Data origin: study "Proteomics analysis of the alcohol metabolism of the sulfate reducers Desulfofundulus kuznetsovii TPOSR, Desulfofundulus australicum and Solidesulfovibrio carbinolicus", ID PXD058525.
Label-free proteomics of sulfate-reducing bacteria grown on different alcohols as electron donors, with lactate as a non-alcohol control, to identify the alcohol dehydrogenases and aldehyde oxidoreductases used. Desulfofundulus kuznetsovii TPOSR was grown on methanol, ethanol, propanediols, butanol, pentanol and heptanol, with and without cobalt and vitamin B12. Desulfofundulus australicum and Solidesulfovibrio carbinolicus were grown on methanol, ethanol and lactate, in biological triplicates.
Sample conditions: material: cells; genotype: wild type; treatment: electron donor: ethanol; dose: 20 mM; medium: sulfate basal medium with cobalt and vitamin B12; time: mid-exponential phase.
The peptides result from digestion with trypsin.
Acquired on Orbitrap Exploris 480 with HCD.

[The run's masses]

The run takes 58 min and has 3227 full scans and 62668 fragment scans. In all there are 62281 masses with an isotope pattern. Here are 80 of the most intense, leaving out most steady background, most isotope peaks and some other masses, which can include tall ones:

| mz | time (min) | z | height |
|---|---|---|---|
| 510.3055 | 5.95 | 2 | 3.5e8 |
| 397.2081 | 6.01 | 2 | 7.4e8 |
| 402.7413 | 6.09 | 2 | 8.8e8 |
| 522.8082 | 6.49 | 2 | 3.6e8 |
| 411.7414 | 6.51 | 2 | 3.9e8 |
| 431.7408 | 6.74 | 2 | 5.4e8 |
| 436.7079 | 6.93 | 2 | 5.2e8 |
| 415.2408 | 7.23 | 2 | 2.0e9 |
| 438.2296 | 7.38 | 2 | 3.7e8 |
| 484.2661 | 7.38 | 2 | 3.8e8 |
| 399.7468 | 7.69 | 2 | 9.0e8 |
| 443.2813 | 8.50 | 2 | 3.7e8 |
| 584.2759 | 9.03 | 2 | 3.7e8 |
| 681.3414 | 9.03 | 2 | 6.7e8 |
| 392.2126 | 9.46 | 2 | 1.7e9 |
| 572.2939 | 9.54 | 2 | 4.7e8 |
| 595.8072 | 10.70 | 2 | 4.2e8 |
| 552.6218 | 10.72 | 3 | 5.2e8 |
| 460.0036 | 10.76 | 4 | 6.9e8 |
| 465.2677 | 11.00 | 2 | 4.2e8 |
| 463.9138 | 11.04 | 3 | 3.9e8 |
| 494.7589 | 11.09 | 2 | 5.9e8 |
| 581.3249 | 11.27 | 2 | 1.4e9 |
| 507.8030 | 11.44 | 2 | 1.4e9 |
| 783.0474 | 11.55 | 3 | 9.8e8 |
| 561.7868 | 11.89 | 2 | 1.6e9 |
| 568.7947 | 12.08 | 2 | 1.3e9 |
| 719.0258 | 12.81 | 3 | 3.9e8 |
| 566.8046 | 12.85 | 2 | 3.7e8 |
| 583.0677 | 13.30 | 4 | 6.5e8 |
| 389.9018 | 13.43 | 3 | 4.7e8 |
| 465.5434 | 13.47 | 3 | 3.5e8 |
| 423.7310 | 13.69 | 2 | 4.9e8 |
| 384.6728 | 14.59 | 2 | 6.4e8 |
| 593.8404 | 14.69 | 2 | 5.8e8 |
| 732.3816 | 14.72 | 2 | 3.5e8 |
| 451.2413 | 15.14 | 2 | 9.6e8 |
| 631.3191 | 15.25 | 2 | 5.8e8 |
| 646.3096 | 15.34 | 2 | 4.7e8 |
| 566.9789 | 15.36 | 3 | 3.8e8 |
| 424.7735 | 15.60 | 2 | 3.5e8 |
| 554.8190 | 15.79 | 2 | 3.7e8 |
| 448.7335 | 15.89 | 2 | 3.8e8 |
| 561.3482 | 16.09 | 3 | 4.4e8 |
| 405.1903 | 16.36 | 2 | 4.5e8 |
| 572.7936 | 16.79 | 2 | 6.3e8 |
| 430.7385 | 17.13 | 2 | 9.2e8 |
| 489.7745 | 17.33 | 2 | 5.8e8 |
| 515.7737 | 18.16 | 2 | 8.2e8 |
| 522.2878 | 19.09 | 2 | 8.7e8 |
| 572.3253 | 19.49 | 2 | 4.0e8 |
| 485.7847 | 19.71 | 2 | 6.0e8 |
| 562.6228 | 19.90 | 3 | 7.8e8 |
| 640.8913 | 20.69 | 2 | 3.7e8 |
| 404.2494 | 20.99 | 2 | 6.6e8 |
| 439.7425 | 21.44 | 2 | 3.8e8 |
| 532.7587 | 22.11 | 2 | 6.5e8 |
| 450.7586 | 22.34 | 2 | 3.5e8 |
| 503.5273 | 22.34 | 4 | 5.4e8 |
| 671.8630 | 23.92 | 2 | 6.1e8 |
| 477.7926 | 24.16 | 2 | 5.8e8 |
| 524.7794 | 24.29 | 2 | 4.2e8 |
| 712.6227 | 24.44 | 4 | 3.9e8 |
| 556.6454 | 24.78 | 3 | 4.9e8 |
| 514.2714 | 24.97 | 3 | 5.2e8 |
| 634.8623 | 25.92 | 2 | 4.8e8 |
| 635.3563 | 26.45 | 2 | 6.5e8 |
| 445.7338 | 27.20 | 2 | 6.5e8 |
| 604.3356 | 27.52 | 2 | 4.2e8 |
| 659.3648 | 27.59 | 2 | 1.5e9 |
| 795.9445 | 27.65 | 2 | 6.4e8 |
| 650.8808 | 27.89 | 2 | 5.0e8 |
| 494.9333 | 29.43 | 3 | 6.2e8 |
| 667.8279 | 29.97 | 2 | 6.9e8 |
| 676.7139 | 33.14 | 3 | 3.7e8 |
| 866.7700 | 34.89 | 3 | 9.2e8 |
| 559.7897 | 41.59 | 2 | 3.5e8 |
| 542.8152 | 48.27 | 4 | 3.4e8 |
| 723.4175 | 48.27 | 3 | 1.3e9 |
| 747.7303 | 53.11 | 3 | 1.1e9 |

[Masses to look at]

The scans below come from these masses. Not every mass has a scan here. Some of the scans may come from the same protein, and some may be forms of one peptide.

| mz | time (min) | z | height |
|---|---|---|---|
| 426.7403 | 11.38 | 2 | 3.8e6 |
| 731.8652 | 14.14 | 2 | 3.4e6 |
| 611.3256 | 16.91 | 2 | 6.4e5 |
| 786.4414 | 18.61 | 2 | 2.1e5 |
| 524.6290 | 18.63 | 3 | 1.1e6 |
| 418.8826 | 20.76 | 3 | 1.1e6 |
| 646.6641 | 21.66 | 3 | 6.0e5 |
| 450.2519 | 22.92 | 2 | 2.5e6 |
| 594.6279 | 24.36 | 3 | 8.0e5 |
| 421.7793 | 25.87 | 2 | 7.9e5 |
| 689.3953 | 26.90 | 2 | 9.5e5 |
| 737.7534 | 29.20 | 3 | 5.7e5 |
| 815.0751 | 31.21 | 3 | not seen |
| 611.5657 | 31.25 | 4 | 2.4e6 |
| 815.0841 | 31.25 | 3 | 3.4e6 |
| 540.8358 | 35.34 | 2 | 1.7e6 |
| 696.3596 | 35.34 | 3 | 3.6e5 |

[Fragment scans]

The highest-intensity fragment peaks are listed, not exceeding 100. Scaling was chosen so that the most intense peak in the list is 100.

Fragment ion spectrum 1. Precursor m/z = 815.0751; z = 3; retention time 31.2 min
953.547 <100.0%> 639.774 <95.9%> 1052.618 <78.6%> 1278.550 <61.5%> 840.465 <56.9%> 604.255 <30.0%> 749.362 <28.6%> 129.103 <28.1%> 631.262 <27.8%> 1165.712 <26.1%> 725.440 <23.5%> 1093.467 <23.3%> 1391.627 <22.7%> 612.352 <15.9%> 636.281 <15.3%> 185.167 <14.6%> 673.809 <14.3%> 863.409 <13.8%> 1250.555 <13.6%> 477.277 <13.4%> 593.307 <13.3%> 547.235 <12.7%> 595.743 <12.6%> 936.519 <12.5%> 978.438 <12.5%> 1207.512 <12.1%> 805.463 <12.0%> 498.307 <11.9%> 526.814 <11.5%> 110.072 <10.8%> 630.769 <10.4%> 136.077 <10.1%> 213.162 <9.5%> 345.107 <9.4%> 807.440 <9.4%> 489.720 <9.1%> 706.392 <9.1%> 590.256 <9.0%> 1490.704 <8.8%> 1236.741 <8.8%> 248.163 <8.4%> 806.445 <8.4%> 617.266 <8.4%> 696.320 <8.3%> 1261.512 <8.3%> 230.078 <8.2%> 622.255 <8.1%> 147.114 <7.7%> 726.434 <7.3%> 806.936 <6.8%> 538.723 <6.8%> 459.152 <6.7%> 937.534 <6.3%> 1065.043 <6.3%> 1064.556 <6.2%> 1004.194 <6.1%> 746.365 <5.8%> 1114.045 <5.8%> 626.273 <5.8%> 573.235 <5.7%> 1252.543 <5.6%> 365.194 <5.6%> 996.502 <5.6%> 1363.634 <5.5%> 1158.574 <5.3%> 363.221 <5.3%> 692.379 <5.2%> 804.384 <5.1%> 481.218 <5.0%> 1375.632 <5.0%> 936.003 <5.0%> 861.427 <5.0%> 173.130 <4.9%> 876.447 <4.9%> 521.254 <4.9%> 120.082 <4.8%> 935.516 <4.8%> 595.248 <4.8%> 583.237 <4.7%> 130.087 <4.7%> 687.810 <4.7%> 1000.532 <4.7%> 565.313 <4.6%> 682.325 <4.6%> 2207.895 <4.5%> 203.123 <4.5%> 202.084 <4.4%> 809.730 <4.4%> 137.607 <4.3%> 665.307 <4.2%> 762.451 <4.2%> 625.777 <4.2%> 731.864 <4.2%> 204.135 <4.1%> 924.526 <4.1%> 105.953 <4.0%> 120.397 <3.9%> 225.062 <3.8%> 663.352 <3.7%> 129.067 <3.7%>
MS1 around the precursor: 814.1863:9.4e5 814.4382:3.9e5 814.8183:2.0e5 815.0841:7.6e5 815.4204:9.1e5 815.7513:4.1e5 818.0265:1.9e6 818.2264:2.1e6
Proposed sequence: SNRYDINDDNALVIDINHLTK, very likely
Protein: Macrolide ABC transporter ATP-binding protein (C3Y92_01710, A0A4P6HI40, Solidesulfovibrio carbinolicus)
Explained peaks:
  110.072 imm(H)
  129.103 y1-H2O
  130.087 y1-NH3
  136.077 imm(Y)
  147.114 y1
  185.167 LV-CO internal
  202.084 b2
  213.162 LV internal
  230.078 ND internal
  248.163 y2
  345.107 NDD internal
  363.221 y6++
  365.194 INH internal
  459.152 NDDN internal
  477.277 y8++
  489.720 b8++
  498.307 y4
  521.254 b4
  526.814 y9++
  538.723 b9-NH3++
  547.235 b9++
  595.248 b10-H2O++
  595.743 b10-NH3++
  604.255 b10++
  612.352 y5
  630.769 b11-H2O++
  631.262 b11-NH3++
  636.281 b5
  639.774 b11++
  687.810 b12-NH3++
  696.320 b12++
  725.440 y6
  749.362 b6
  840.465 y7
  863.409 b7
  936.519 y8-NH3
  953.547 y8
  978.438 b8
  1052.618 y9
  1093.467 b9
  1165.712 y10
  1207.512 b10
  1236.741 y11
  1250.555 a11
  1261.512 b11-NH3
  1278.550 b11
  1363.634 a12
  1391.627 b12
  1490.704 b13

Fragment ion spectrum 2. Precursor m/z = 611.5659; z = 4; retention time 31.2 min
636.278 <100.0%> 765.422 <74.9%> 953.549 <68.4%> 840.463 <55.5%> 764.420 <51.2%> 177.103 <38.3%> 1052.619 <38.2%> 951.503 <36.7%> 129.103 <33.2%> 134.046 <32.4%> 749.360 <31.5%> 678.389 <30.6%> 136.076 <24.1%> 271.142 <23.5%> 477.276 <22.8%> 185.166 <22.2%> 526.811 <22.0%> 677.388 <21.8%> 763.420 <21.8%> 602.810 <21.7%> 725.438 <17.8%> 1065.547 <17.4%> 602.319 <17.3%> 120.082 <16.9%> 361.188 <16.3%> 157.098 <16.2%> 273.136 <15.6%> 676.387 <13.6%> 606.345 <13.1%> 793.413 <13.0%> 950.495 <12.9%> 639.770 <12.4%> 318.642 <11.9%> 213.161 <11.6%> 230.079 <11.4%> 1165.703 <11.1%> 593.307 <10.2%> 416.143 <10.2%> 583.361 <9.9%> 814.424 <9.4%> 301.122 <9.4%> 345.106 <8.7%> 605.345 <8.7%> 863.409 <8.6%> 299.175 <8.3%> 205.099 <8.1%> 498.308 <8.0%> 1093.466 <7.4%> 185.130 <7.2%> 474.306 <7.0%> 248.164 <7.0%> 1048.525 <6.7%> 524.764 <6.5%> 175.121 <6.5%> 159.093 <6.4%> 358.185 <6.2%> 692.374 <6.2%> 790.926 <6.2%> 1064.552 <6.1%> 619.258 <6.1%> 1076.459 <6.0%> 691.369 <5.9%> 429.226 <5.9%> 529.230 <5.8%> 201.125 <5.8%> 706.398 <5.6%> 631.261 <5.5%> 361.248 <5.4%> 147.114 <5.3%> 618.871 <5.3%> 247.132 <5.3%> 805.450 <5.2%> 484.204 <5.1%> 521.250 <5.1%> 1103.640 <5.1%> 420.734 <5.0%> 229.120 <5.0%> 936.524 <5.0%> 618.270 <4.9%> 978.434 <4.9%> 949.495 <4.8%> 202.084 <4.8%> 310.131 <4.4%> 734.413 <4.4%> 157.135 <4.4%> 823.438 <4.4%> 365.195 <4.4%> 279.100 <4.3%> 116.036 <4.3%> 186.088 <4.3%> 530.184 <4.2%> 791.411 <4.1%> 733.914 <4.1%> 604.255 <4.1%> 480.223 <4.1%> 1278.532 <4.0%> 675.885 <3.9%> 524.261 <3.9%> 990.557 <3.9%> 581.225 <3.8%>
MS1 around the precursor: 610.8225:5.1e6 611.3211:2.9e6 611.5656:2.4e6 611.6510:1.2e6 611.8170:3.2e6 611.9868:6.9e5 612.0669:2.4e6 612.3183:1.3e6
Same neutral mass as scan 1, in a different charge state and at about the same time. Shared peaks include that scan's y4, y6, y7, y8, y8++, y9, y9++ and y10.
Proposed sequence: SNRYDINDDNALVIDINHLTK, near certain
Protein: Macrolide ABC transporter ATP-binding protein (C3Y92_01710, A0A4P6HI40, Solidesulfovibrio carbinolicus)
Explained peaks:
  129.103 y1-H2O
  136.076 imm(Y)
  147.114 y1
  202.084 b2
  248.164 y2
  299.175 NAL internal
  310.131 b5-NH3++
  318.642 b5++
  345.106 NDD internal
  358.185 b3
  361.248 y3
  365.195 INH internal
  416.143 DDNA internal
  420.734 y7++
  477.276 y8++
  480.223 DINH internal
  498.308 y4
  521.250 b4
  526.811 y9++
  583.361 y10++
  604.255 b10++
  618.270 b5-H2O
  618.871 y11++
  619.258 b5-NH3
  631.261 b11-NH3++
  636.278 b5
  639.770 b11++
  675.885 y12++
  725.438 y6
  749.360 b6
  790.926 y14++
  823.438 y7-NH3
  840.463 y7
  863.409 b7
  936.524 y8-NH3
  953.549 y8
  978.434 b8
  1052.619 y9
  1093.466 b9
  1165.703 y10
  1278.532 b11
Probably mixed in: GVNWSAMSVIR (2+, m/z 610.32): b2 157.098, y1 175.121, b3 271.142, y4 474.306, y5 605.345, y6 676.387, y7 763.420, y8 949.495

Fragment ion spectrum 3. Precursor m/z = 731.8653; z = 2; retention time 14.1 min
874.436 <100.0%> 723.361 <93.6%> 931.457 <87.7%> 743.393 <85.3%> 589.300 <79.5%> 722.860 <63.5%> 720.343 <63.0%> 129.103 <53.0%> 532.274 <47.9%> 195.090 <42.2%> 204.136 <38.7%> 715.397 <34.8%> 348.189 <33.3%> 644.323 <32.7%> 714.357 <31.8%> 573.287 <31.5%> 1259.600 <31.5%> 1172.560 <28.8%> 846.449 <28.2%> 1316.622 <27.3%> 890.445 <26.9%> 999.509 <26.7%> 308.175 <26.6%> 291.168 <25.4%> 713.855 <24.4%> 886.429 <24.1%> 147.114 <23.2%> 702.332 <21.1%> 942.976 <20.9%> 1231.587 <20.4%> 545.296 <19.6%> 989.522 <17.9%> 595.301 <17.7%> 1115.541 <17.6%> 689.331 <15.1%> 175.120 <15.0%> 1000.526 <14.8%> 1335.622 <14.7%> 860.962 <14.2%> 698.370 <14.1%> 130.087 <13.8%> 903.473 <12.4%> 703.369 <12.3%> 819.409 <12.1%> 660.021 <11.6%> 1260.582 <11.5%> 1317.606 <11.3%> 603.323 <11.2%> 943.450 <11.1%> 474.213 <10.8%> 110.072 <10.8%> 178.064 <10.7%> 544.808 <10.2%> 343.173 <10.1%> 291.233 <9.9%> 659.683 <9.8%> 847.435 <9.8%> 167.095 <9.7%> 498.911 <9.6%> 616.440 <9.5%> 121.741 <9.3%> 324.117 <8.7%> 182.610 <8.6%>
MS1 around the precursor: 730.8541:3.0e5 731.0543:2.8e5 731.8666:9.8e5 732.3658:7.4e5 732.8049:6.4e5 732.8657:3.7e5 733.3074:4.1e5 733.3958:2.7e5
Proposed sequence: RGEMVAVMGPSGSGK, near certain
Protein: Macrolide ABC transporter ATP-binding protein (C3Y92_01710, A0A4P6HI40, Solidesulfovibrio carbinolicus)
Explained peaks:
  129.103 y1-H2O
  130.087 y1-NH3
  147.114 y1
  204.136 y2
  291.168 y3
  343.173 b3
  348.189 y4
  474.213 b4
  532.274 y6
  573.287 b5
  589.300 y7
  644.323 b6
  702.332 y8-H2O
  715.397 a7
  720.343 y8
  722.860 prec-H2O++
  723.361 prec-NH3++
  743.393 b7
  819.409 y9
  874.436 b8
  890.445 y10
  931.457 b9
  989.522 y11
  1115.541 b11
  1172.560 b12
  1231.587 y13-H2O
  1259.600 b13
  1316.622 b14

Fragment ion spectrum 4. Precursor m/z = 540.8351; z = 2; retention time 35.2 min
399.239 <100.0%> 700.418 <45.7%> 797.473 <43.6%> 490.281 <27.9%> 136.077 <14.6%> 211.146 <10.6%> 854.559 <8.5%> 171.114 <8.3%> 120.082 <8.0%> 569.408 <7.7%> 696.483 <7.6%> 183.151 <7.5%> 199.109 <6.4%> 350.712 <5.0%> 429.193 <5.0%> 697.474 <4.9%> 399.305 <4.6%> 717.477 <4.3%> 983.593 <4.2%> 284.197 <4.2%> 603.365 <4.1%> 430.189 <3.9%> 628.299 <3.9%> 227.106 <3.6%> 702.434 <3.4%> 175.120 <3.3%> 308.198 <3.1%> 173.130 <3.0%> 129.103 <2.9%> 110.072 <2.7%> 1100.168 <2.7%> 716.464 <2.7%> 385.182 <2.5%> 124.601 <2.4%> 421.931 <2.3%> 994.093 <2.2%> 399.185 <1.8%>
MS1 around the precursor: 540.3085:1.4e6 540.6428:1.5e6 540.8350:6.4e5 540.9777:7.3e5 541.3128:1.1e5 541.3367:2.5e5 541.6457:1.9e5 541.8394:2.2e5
Proposed sequence: LGLPPIPAFR, near certain
Protein: RNA methyltransferase RsmF (C3Y92_00160, A0A4P6HV43, Solidesulfovibrio carbinolicus)
Explained peaks:
  120.082 imm(F)
  171.114 b2
  175.120 y1
  183.151 LP-CO internal
  211.146 LP internal
  284.197 b3
  308.198 LPP internal
  350.712 y6++
  399.239 y7++
  490.281 y4
  603.365 y5
  700.418 y6
  797.473 y7

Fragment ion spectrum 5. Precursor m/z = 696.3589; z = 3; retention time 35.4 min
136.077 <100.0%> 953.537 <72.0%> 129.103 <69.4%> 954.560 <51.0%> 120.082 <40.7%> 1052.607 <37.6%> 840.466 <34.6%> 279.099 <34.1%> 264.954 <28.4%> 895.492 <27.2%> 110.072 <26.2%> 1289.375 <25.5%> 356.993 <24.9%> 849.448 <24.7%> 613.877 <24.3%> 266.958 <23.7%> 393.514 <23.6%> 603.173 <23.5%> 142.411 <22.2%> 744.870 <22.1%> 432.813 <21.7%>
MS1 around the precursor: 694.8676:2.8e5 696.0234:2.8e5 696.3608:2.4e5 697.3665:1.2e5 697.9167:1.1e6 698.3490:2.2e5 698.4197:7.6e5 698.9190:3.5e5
Proposed sequence: YDINDDNALVIDINHLTK at M+1, toss-up
Protein: Macrolide ABC transporter ATP-binding protein (C3Y92_01710, A0A4P6HI40, Solidesulfovibrio carbinolicus), if the peptide is right
Explained peaks:
  110.072 imm(H)
  129.103 y1-H2O
  136.077 imm(Y)
  279.099 b2
  840.466 y7
  895.492 y16-H2O++
  953.537 y8
  1052.607 y9

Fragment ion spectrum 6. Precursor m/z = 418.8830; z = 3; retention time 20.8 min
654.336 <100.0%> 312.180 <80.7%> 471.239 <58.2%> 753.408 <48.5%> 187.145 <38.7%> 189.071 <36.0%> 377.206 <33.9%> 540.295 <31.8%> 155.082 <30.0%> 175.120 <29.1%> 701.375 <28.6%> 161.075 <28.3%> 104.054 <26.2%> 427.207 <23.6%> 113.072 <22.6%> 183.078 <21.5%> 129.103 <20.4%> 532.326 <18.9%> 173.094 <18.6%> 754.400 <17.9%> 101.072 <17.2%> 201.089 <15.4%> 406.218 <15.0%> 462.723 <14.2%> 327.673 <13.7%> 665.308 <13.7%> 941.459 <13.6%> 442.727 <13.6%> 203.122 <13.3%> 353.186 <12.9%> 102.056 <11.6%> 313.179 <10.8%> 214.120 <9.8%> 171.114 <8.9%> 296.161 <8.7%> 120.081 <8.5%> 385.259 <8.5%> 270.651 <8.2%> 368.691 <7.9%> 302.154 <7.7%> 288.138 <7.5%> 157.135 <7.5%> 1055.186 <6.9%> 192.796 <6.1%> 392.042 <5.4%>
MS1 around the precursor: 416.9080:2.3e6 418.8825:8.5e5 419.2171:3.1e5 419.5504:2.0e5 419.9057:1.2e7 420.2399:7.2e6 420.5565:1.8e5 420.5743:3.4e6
Proposed sequence: EALGMVNLDHR, near certain
Protein: Macrolide ABC transporter ATP-binding protein (C3Y92_01710, A0A4P6HI40, Solidesulfovibrio carbinolicus)
Explained peaks:
  102.056 a1
  104.054 imm(M)
  161.075 GM-CO internal
  171.114 LG internal
  173.094 a2
  175.120 y1
  183.078 b2-H2O
  189.071 GM internal
  201.089 b2
  214.120 VN internal
  270.651 y4++
  288.138 GMV internal
  296.161 b3-H2O
  302.154 LGM internal
  312.180 y2
  327.673 y5++
  353.186 b4-H2O
  368.691 y6-NH3++
  377.206 y6++
  427.207 y3
  442.727 y7++
  462.723 y8-NH3++
  471.239 y8++
  540.295 y4
  654.336 y5
  753.408 y6

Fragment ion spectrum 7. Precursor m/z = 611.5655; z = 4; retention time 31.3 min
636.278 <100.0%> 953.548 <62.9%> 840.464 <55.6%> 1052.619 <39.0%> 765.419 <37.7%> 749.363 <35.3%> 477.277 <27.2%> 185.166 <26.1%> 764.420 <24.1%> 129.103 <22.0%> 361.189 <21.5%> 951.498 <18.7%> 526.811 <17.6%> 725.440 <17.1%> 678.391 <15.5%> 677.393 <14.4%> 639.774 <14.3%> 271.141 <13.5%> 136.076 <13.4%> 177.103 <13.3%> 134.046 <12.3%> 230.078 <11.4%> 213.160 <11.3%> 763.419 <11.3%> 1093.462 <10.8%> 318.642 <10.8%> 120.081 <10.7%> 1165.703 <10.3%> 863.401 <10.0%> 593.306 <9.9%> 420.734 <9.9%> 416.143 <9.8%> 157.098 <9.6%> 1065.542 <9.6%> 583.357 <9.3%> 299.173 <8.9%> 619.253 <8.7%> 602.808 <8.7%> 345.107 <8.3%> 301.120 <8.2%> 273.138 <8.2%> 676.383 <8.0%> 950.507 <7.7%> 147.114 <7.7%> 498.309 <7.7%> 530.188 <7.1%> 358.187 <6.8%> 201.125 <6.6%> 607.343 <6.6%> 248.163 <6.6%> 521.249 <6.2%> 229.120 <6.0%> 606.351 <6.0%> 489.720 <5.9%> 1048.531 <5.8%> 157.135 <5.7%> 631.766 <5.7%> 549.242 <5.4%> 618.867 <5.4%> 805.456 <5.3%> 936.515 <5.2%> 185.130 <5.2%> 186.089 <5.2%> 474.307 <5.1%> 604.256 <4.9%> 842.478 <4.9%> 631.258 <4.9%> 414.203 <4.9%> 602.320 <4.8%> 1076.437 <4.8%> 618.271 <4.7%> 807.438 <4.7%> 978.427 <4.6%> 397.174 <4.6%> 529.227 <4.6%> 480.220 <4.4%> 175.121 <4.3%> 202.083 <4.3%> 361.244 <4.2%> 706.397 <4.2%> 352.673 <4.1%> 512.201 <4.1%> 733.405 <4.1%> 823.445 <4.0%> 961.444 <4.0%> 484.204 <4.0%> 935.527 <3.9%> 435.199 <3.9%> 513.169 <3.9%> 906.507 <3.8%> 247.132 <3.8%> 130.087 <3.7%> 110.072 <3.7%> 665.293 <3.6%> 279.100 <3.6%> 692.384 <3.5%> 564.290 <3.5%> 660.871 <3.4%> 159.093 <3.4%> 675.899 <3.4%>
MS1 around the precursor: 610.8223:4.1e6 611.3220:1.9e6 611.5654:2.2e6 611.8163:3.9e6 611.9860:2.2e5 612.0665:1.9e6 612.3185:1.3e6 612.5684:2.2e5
Same precursor as scan 2 and at about the same time. Recurring here: that scan's y8, y8++, y9, y9++, y10, y10++, y11++ and y12++.
Proposed sequence: SNRYDINDDNALVIDINHLTK, near certain
Protein: Macrolide ABC transporter ATP-binding protein (C3Y92_01710, A0A4P6HI40, Solidesulfovibrio carbinolicus)
Explained peaks:
  110.072 imm(H)
  129.103 y1-H2O
  130.087 y1-NH3
  136.076 imm(Y)
  147.114 y1
  157.135 AL-CO internal
  185.130 AL internal
  185.166 LV-CO internal
  186.089 NA internal
  201.125 DI-CO internal
  202.083 b2
  213.160 LV internal
  229.120 DI internal
  230.078 ND internal
  248.163 y2
  279.100 YD internal
  299.173 NAL internal
  318.642 b5++
  345.107 NDD internal
  358.187 b3
  361.244 y3
  414.203 DNAL internal
  416.143 DDNA internal
  420.734 y7++
  435.199 RYD internal
  477.277 y8++
  480.220 DINH internal
  489.720 b8++
  498.309 y4
  521.249 b4
  526.811 y9++
  549.242 NRYD internal
  583.357 y10++
  604.256 b10++
  618.271 b5-H2O
  618.867 y11++
  619.253 b5-NH3
  631.258 b11-NH3++
  636.278 b5
  639.774 b11++
  675.899 y12++
  725.440 y6
  733.405 y13++
  749.363 b6
  823.445 y7-NH3
  840.464 y7
  863.401 b7
  935.527 y8-H2O
  936.515 y8-NH3
  953.548 y8
  978.427 b8
  1052.619 y9
  1076.437 b9-NH3
  1093.462 b9
  1165.703 y10
Probably mixed in: GVNWSAMSVIR (2+, m/z 610.32): b2 157.098, y1 175.121, b3 271.141, y4 474.307, y6 676.383, y7 763.419

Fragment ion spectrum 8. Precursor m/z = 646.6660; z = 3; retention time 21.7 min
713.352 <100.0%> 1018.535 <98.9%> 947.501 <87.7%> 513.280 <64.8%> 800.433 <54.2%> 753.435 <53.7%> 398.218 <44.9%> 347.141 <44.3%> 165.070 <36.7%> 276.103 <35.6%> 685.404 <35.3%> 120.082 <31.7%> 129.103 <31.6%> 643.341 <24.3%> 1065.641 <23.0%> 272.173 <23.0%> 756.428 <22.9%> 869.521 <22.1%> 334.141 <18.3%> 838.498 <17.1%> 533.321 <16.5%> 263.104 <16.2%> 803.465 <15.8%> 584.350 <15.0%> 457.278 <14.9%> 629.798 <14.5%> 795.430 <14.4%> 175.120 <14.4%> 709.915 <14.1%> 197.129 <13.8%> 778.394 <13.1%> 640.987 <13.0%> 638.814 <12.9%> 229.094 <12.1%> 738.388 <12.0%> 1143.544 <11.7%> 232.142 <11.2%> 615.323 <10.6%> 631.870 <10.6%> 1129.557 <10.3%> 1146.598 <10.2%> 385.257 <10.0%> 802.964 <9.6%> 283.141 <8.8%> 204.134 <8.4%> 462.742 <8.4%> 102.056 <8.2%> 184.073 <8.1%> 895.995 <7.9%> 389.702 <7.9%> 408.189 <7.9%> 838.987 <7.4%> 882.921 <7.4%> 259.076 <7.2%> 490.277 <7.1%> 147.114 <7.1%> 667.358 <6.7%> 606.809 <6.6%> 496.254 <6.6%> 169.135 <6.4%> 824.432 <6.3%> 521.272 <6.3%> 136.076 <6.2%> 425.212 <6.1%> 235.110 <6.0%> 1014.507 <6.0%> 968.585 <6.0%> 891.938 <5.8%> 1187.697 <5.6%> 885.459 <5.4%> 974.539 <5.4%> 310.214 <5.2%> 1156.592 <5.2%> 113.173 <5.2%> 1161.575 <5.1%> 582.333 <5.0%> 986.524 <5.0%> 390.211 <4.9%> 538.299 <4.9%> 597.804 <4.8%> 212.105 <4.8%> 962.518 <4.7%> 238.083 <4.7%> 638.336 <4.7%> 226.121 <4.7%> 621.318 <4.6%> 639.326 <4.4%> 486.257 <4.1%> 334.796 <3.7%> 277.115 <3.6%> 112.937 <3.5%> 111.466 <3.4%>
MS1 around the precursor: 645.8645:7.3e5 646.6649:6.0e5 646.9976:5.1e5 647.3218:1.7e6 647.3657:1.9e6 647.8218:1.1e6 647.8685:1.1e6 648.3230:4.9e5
Proposed sequence: RVAADPGAFEEPGFYRR, very likely
Protein: RNA methyltransferase RsmF (C3Y92_00160, A0A4P6HV43, Solidesulfovibrio carbinolicus)
Explained peaks:
  102.056 imm(E)
  120.082 imm(F)
  136.076 imm(Y)
  175.120 y1
  226.121 PGA internal
  389.702 y6-NH3++
  398.218 y6++
  462.742 y7++
  496.254 b5-NH3
  513.280 b5
  621.318 PGFYR internal
  640.987 prec-NH3+++
  667.358 b7
  713.352 y12++
  738.388 b8
  778.394 y6-NH3
  795.430 y6
  882.921 y16-NH3++
  885.459 b9
  1014.507 b10
  1143.544 b11
Probably mixed in: M(ox)QAFDTAQLPR (2+, m/z 647.32): y2 272.173, b2 276.103, b3 347.141, y3 385.257, y5 584.350, y6 685.404, y7 800.433, y8 947.501, y9 1018.535, y10 1146.598

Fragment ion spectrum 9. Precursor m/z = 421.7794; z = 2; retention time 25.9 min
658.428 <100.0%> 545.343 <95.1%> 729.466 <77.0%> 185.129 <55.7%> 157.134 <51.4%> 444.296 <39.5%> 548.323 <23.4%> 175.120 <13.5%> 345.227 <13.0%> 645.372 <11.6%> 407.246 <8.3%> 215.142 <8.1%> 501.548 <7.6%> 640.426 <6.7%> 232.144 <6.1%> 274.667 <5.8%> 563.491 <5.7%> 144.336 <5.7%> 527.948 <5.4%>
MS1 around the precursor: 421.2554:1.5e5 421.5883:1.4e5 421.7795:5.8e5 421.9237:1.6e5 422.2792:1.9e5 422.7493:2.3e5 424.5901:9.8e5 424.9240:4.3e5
Proposed sequence: IALTVLGR, near certain
Protein: RNA methyltransferase RsmF (C3Y92_00160, A0A4P6HV43, Solidesulfovibrio carbinolicus)
Explained peaks:
  157.134 a2
  175.120 y1
  185.129 b2
  215.142 LT internal
  232.144 y2
  345.227 y3
  444.296 y4
  545.343 y5
  658.428 y6
  729.466 y7

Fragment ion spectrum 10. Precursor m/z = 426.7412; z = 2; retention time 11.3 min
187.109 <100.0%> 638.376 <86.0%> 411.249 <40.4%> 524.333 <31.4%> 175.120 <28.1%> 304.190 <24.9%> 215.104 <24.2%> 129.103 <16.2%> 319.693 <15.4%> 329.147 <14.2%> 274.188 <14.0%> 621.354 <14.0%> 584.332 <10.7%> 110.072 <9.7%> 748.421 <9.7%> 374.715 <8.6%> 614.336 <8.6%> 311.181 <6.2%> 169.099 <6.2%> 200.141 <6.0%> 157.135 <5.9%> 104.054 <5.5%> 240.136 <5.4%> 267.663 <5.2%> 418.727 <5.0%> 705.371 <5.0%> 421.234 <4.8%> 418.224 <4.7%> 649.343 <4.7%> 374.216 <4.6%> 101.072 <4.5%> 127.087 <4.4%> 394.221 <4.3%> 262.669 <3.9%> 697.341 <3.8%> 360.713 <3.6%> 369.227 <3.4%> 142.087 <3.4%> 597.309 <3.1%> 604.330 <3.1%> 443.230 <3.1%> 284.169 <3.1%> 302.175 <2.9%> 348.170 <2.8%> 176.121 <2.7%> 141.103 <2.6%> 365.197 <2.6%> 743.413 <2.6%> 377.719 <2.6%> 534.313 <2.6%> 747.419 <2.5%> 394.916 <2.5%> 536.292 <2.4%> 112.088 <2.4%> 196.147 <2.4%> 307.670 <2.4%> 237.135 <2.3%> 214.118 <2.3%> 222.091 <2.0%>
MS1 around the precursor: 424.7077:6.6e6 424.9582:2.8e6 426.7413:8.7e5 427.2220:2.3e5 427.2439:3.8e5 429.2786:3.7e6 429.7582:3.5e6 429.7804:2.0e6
Proposed sequence: DVNLHVR, near certain
Protein: Macrolide ABC transporter ATP-binding protein (C3Y92_01710, A0A4P6HI40, Solidesulfovibrio carbinolicus)
Explained peaks:
  110.072 imm(H)
  112.088 imm(R-NH3)
  175.120 y1
  176.121 y1 isotope
  187.109 a2
  214.118 VN internal
  215.104 b2
  237.135 HV internal
  262.669 y4++
  274.188 y2
  311.181 y5-NH3++
  319.693 y5++
  329.147 b3
  360.713 y6-NH3++
  365.197 NLH internal
  369.227 y6++
  394.221 y3-NH3
  411.249 y3
  418.224 prec-NH3++
  418.727 prec-NH3++ isotope
  524.333 y4
  621.354 y5-NH3
  638.376 y5

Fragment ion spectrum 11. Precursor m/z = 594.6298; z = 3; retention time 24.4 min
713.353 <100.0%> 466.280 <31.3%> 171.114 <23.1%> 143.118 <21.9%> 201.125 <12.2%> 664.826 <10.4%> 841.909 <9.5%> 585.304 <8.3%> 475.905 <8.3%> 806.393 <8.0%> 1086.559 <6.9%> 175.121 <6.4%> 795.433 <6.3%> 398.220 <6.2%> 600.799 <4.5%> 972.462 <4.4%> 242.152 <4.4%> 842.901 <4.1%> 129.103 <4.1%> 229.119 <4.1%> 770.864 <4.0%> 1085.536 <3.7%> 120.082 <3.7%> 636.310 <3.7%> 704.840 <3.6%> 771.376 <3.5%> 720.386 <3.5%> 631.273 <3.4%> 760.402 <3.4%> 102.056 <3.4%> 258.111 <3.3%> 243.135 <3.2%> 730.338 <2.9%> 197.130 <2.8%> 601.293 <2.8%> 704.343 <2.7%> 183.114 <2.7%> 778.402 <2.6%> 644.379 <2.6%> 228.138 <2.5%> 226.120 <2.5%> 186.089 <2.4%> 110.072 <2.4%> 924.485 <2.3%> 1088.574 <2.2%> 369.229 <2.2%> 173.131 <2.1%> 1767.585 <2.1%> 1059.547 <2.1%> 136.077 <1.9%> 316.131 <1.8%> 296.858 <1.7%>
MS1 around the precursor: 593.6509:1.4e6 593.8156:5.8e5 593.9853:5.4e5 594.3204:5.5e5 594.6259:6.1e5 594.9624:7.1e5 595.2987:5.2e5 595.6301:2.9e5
Compared with scan 8, the neutral mass is about 156.11 Da lighter. The peaks in common include that scan's y1, y6, y6++ and y12++.
Proposed sequence: VAADPGAFEEPGFYRR, near certain
Protein: RNA methyltransferase RsmF (C3Y92_00160, A0A4P6HV43, Solidesulfovibrio carbinolicus)
Explained peaks:
  102.056 imm(E)
  120.082 imm(F)
  136.077 imm(Y)
  143.118 a2
  171.114 b2
  175.121 y1
  226.120 PGA internal
  242.152 b3
  258.111 AAD internal
  398.220 y6++
  600.799 y9++
  631.273 PGAFEE internal
  636.310 y10++
  664.826 y11++
  704.343 y12-H2O++
  704.840 y12-NH3++
  713.353 y12++
  770.864 y13++
  778.402 y6-NH3
  795.433 y6
  806.393 y14++
  841.909 y15++
  924.485 y7

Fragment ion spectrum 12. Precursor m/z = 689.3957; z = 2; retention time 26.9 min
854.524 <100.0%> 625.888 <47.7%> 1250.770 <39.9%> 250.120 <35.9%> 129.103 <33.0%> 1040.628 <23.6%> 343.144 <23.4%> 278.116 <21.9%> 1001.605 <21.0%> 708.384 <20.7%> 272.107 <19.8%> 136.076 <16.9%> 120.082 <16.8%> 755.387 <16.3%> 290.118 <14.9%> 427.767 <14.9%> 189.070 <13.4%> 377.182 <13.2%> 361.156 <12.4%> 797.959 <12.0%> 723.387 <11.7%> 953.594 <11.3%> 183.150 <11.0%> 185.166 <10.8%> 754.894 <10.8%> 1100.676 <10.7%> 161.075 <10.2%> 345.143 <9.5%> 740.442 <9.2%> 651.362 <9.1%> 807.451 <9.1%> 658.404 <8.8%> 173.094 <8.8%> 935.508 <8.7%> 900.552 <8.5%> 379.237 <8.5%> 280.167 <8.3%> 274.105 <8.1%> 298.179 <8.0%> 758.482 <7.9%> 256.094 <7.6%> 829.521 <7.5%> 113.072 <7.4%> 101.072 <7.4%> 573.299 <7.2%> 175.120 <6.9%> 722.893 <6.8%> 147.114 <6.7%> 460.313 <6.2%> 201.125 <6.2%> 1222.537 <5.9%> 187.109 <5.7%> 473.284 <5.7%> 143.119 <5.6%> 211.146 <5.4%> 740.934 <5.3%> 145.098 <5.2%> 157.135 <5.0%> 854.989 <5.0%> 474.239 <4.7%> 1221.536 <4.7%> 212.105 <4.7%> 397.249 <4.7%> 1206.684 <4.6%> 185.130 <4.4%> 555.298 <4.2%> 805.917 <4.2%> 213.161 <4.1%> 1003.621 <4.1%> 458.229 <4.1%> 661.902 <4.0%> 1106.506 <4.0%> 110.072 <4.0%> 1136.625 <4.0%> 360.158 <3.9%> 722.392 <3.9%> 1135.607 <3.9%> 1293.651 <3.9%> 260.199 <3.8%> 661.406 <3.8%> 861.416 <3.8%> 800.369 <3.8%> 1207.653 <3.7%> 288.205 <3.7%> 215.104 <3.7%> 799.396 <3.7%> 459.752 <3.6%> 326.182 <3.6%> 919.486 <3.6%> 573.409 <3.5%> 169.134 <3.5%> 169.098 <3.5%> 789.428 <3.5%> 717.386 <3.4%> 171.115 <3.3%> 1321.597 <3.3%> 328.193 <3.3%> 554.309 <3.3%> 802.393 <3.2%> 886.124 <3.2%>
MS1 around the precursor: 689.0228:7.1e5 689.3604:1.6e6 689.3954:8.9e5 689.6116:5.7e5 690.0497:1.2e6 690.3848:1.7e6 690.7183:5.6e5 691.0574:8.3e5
Proposed sequence: NYVTAAGQITVLK, near certain
Protein: Macrolide ABC transporter ATP-binding protein (C3Y92_01710, A0A4P6HI40, Solidesulfovibrio carbinolicus)
Explained peaks:
  101.072 imm(Q)
  129.103 y1-H2O
  136.076 imm(Y)
  147.114 y1
  250.120 a2
  260.199 y2
  278.116 b2
  360.158 b3-NH3
  377.182 b3
  460.313 y4
  573.409 y5
  758.482 y7
  829.521 y8
  900.552 y9
  1001.605 y10
  1100.676 y11
Probably mixed in: GMTAIDTGAPISVPVGKGALGR (3+, m/z 690.05): y1 175.120, b2 189.070, b3 290.118, b4 361.156, y5 473.284, b5 474.239, y7 658.404, y9 854.524, y10 953.594, y11 1040.628, y13 1250.770

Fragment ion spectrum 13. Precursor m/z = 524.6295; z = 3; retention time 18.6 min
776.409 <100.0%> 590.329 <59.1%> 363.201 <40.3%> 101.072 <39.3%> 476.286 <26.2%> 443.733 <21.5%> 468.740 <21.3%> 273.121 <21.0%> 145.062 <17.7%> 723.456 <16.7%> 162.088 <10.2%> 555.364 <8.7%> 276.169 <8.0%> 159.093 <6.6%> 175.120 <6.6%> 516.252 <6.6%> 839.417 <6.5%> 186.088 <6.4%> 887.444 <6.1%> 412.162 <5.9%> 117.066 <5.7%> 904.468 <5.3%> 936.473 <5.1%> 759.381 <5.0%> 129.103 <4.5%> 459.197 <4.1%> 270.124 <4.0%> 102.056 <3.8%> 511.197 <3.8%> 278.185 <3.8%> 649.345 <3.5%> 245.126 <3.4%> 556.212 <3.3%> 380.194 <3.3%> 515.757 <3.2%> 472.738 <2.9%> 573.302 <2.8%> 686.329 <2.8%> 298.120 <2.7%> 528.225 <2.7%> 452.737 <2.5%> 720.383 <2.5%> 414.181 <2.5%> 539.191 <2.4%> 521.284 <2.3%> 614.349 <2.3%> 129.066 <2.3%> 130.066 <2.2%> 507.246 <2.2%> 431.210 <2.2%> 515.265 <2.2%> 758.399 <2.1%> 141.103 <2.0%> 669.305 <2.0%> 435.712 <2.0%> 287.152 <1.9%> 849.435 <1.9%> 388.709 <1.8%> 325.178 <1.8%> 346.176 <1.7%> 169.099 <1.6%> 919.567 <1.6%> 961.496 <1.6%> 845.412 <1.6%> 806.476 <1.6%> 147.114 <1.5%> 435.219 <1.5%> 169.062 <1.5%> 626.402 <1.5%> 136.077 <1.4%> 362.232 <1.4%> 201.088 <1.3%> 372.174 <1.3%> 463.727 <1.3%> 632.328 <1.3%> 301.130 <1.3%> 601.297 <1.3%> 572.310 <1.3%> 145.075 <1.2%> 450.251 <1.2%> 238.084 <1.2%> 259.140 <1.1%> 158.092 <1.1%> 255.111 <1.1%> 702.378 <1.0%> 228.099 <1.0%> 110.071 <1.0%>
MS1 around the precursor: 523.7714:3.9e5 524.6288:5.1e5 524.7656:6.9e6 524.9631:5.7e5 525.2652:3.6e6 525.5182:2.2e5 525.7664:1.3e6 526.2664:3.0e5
Proposed sequence: QHLAAQAEPAPLGLR, near certain
Protein: RNA methyltransferase RsmF (C3Y92_00160, A0A4P6HV43, Solidesulfovibrio carbinolicus)
Explained peaks:
  101.072 a1
  102.056 imm(E)
  110.071 imm(H)
  158.092 y1-NH3
  175.120 y1
  278.185 y5++
  325.178 b6++
  362.232 y7++
  450.251 b4
  521.284 b5
  555.364 y5
  626.402 y6
  649.345 b6
  702.378 b7-H2O
  720.383 b7
  723.456 y7
  849.435 b8
Probably mixed in: SGQWNLSTR (2+, m/z 524.77): b2 145.062, b3 273.121, y2 276.169, y3 363.201, y4 476.286, y5 590.329, b6 686.329, y6 776.409, y7 904.468, y8 961.496

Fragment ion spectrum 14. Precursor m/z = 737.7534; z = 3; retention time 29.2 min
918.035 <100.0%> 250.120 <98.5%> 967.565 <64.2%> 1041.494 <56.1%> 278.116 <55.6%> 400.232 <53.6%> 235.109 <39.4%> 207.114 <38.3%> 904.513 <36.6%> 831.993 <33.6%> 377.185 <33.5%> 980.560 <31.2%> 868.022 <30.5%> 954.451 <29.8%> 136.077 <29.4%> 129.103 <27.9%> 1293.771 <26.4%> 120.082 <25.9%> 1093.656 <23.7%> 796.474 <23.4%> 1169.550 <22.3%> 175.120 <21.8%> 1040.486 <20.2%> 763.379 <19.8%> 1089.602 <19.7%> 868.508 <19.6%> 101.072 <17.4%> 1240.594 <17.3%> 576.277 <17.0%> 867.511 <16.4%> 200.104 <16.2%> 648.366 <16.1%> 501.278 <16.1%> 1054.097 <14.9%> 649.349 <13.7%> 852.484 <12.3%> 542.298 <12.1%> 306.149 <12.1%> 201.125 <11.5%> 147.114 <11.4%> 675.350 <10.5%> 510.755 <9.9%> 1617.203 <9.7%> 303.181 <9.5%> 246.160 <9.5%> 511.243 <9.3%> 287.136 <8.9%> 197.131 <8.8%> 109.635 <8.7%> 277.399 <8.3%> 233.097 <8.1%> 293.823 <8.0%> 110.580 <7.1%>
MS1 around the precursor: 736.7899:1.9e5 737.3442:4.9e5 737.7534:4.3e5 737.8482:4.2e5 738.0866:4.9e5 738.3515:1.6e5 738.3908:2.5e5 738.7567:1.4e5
Relative to scan 12, this peptide measures about 833.46 Da heavier. The peaks in common include scan 12's b2 and b3. Shifted by that mass: scan 12's y2 to 1093.656 (y9 here), y4 to 1293.771 (y11 here).
Proposed sequence: NYVTAAGQITVLKDVNLHVR, near certain
Protein: Macrolide ABC transporter ATP-binding protein (C3Y92_01710, A0A4P6HI40, Solidesulfovibrio carbinolicus)
Explained peaks:
  101.072 imm(Q)
  136.077 imm(Y)
  175.120 y1
  200.104 AAG internal
  201.125 VT internal
  250.120 a2
  278.116 b2
  377.185 b3
  796.474 y14++
  831.993 y15++
  867.511 y16++
  918.035 y17++
  967.565 y18++
  1093.656 y9
  1293.771 y11

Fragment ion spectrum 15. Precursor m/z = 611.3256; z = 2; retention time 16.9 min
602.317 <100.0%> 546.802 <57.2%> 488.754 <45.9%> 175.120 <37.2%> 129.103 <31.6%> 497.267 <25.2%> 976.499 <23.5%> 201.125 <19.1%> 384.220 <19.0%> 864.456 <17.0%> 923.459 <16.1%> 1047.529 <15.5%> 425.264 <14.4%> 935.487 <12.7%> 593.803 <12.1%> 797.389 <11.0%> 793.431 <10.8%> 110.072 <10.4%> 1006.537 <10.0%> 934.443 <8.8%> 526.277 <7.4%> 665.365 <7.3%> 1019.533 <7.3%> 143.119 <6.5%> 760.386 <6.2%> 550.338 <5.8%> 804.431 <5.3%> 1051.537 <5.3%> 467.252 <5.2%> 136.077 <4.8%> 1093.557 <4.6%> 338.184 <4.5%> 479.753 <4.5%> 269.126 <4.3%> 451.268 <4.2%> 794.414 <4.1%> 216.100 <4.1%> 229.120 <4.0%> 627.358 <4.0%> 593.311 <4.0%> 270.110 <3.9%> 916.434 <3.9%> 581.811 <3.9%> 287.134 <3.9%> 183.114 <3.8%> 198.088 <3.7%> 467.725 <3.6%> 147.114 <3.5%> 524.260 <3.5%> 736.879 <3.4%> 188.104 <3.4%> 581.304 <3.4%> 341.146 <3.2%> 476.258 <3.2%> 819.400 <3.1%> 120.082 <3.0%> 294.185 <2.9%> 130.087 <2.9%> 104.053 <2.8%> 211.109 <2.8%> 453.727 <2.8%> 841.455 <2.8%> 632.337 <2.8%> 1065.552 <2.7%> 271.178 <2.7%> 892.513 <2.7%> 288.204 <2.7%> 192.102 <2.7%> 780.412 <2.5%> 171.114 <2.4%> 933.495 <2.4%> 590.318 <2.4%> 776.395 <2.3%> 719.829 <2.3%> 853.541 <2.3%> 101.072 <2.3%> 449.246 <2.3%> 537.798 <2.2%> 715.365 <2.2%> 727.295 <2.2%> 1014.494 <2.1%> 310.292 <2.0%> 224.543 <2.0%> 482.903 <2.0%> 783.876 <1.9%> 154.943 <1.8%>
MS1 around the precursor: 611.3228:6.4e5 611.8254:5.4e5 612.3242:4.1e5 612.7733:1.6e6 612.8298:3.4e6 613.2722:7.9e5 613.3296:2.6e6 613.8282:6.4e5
Proposed sequence: QSAAAQDVLYR, very likely
Protein: RNA methyltransferase RsmF (C3Y92_00160, A0A4P6HV43, Solidesulfovibrio carbinolicus)
Explained peaks:
  101.072 a1
  136.077 imm(Y)
  175.120 y1
  188.104 a2
  198.088 b2-H2O
  216.100 b2
  269.126 b3-H2O
  270.110 b3-NH3
  287.134 b3
  338.184 y2
  341.146 b4-NH3
  451.268 y3
  550.338 y4
  602.317 prec-H2O++
  665.365 y5
  776.395 y6-NH3
  793.431 y6
  864.456 y7
  935.487 y8
  1006.537 y9
  1047.529 b10
  1093.557 y10

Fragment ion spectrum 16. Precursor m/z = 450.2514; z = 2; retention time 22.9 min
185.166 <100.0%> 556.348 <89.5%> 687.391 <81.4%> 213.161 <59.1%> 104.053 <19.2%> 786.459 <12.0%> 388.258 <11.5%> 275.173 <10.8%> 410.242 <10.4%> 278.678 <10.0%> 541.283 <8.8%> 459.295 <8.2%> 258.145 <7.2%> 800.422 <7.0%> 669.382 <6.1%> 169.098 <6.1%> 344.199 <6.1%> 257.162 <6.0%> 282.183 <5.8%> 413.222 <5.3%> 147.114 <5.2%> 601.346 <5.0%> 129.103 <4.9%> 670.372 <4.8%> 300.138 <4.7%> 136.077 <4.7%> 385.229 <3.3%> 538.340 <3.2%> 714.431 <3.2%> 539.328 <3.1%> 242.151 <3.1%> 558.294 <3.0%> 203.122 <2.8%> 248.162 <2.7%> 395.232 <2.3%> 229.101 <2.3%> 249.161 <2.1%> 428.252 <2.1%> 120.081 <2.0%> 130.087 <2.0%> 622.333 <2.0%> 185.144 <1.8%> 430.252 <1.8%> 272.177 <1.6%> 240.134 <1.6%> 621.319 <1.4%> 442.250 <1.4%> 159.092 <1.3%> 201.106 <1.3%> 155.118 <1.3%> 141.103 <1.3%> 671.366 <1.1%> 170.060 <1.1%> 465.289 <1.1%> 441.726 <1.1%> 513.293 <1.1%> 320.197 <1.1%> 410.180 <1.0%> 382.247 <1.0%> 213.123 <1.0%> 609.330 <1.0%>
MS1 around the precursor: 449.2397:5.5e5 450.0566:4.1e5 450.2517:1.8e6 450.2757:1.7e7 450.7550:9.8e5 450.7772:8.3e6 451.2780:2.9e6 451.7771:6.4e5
Proposed sequence: VLEYFTK, near certain
Protein: Macrolide ABC transporter ATP-binding protein (C3Y92_01710, A0A4P6HI40, Solidesulfovibrio carbinolicus)
Explained peaks:
  120.081 imm(F)
  129.103 y1-H2O
  130.087 y1-NH3
  136.077 imm(Y)
  147.114 y1
  185.166 a2
  213.161 b2
  248.162 y2
  395.232 y3
  558.294 y4
  800.422 y6
Probably mixed in: LVMPALQK (2+, m/z 450.28): y2 275.173, y3 388.258, y4 459.295, y5 556.348, y6 687.391, y7 786.459

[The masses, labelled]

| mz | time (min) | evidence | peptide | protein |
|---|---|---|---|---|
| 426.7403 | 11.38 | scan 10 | DVNLHVR | Macrolide ABC transporter ATP-binding protein (A0A4P6HI40) |
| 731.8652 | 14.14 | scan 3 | RGEMVAVMGPSGSGK | Macrolide ABC transporter ATP-binding protein (A0A4P6HI40) |
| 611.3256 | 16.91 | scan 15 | QSAAAQDVLYR | RNA methyltransferase RsmF (A0A4P6HV43) |
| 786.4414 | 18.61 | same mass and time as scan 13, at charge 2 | QHLAAQAEPAPLGLR | RNA methyltransferase RsmF (A0A4P6HV43) |
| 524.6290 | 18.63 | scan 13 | QHLAAQAEPAPLGLR | RNA methyltransferase RsmF (A0A4P6HV43) |
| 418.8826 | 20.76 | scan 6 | EALGMVNLDHR | Macrolide ABC transporter ATP-binding protein (A0A4P6HI40) |
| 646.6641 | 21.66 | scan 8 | RVAADPGAFEEPGFYRR | RNA methyltransferase RsmF (A0A4P6HV43) |
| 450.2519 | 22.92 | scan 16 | VLEYFTK | Macrolide ABC transporter ATP-binding protein (A0A4P6HI40) |
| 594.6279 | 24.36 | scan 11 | VAADPGAFEEPGFYRR | RNA methyltransferase RsmF (A0A4P6HV43) |
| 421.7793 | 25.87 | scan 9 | IALTVLGR | RNA methyltransferase RsmF (A0A4P6HV43) |
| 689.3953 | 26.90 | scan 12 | NYVTAAGQITVLK | Macrolide ABC transporter ATP-binding protein (A0A4P6HI40) |
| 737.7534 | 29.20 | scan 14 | NYVTAAGQITVLKDVNLHVR | Macrolide ABC transporter ATP-binding protein (A0A4P6HI40) |
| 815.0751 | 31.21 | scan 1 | SNRYDINDDNALVIDINHLTK | Macrolide ABC transporter ATP-binding protein (A0A4P6HI40) |
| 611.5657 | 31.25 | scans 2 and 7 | SNRYDINDDNALVIDINHLTK | Macrolide ABC transporter ATP-binding protein (A0A4P6HI40) |
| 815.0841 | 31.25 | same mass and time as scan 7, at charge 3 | SNRYDINDDNALVIDINHLTK | Macrolide ABC transporter ATP-binding protein (A0A4P6HI40) |
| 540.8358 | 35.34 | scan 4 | LGLPPIPAFR | RNA methyltransferase RsmF (A0A4P6HV43) |
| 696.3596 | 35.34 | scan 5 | YDINDDNALVIDINHLTK at M+1 (uncertain) | Macrolide ABC transporter ATP-binding protein (A0A4P6HI40), if the peptide is right |

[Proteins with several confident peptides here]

- Scans 1, 2, 3, 6, 7, 10, 12, 14 and 16: 7 peptides of Macrolide ABC transporter ATP-binding protein (C3Y92_01710, A0A4P6HI40, Solidesulfovibrio carbinolicus). These scans cover residues 2-57, 137-147 and 193-199 of its 234 residues. Scan 5 may belong here too.
- Scans 4, 8, 9, 11, 13 and 15: 6 peptides of RNA methyltransferase RsmF (C3Y92_00160, A0A4P6HV43, Solidesulfovibrio carbinolicus). These scans cover residues 7-14, 127-143, 177-191, 247-257 and 308-317 of its 441 residues.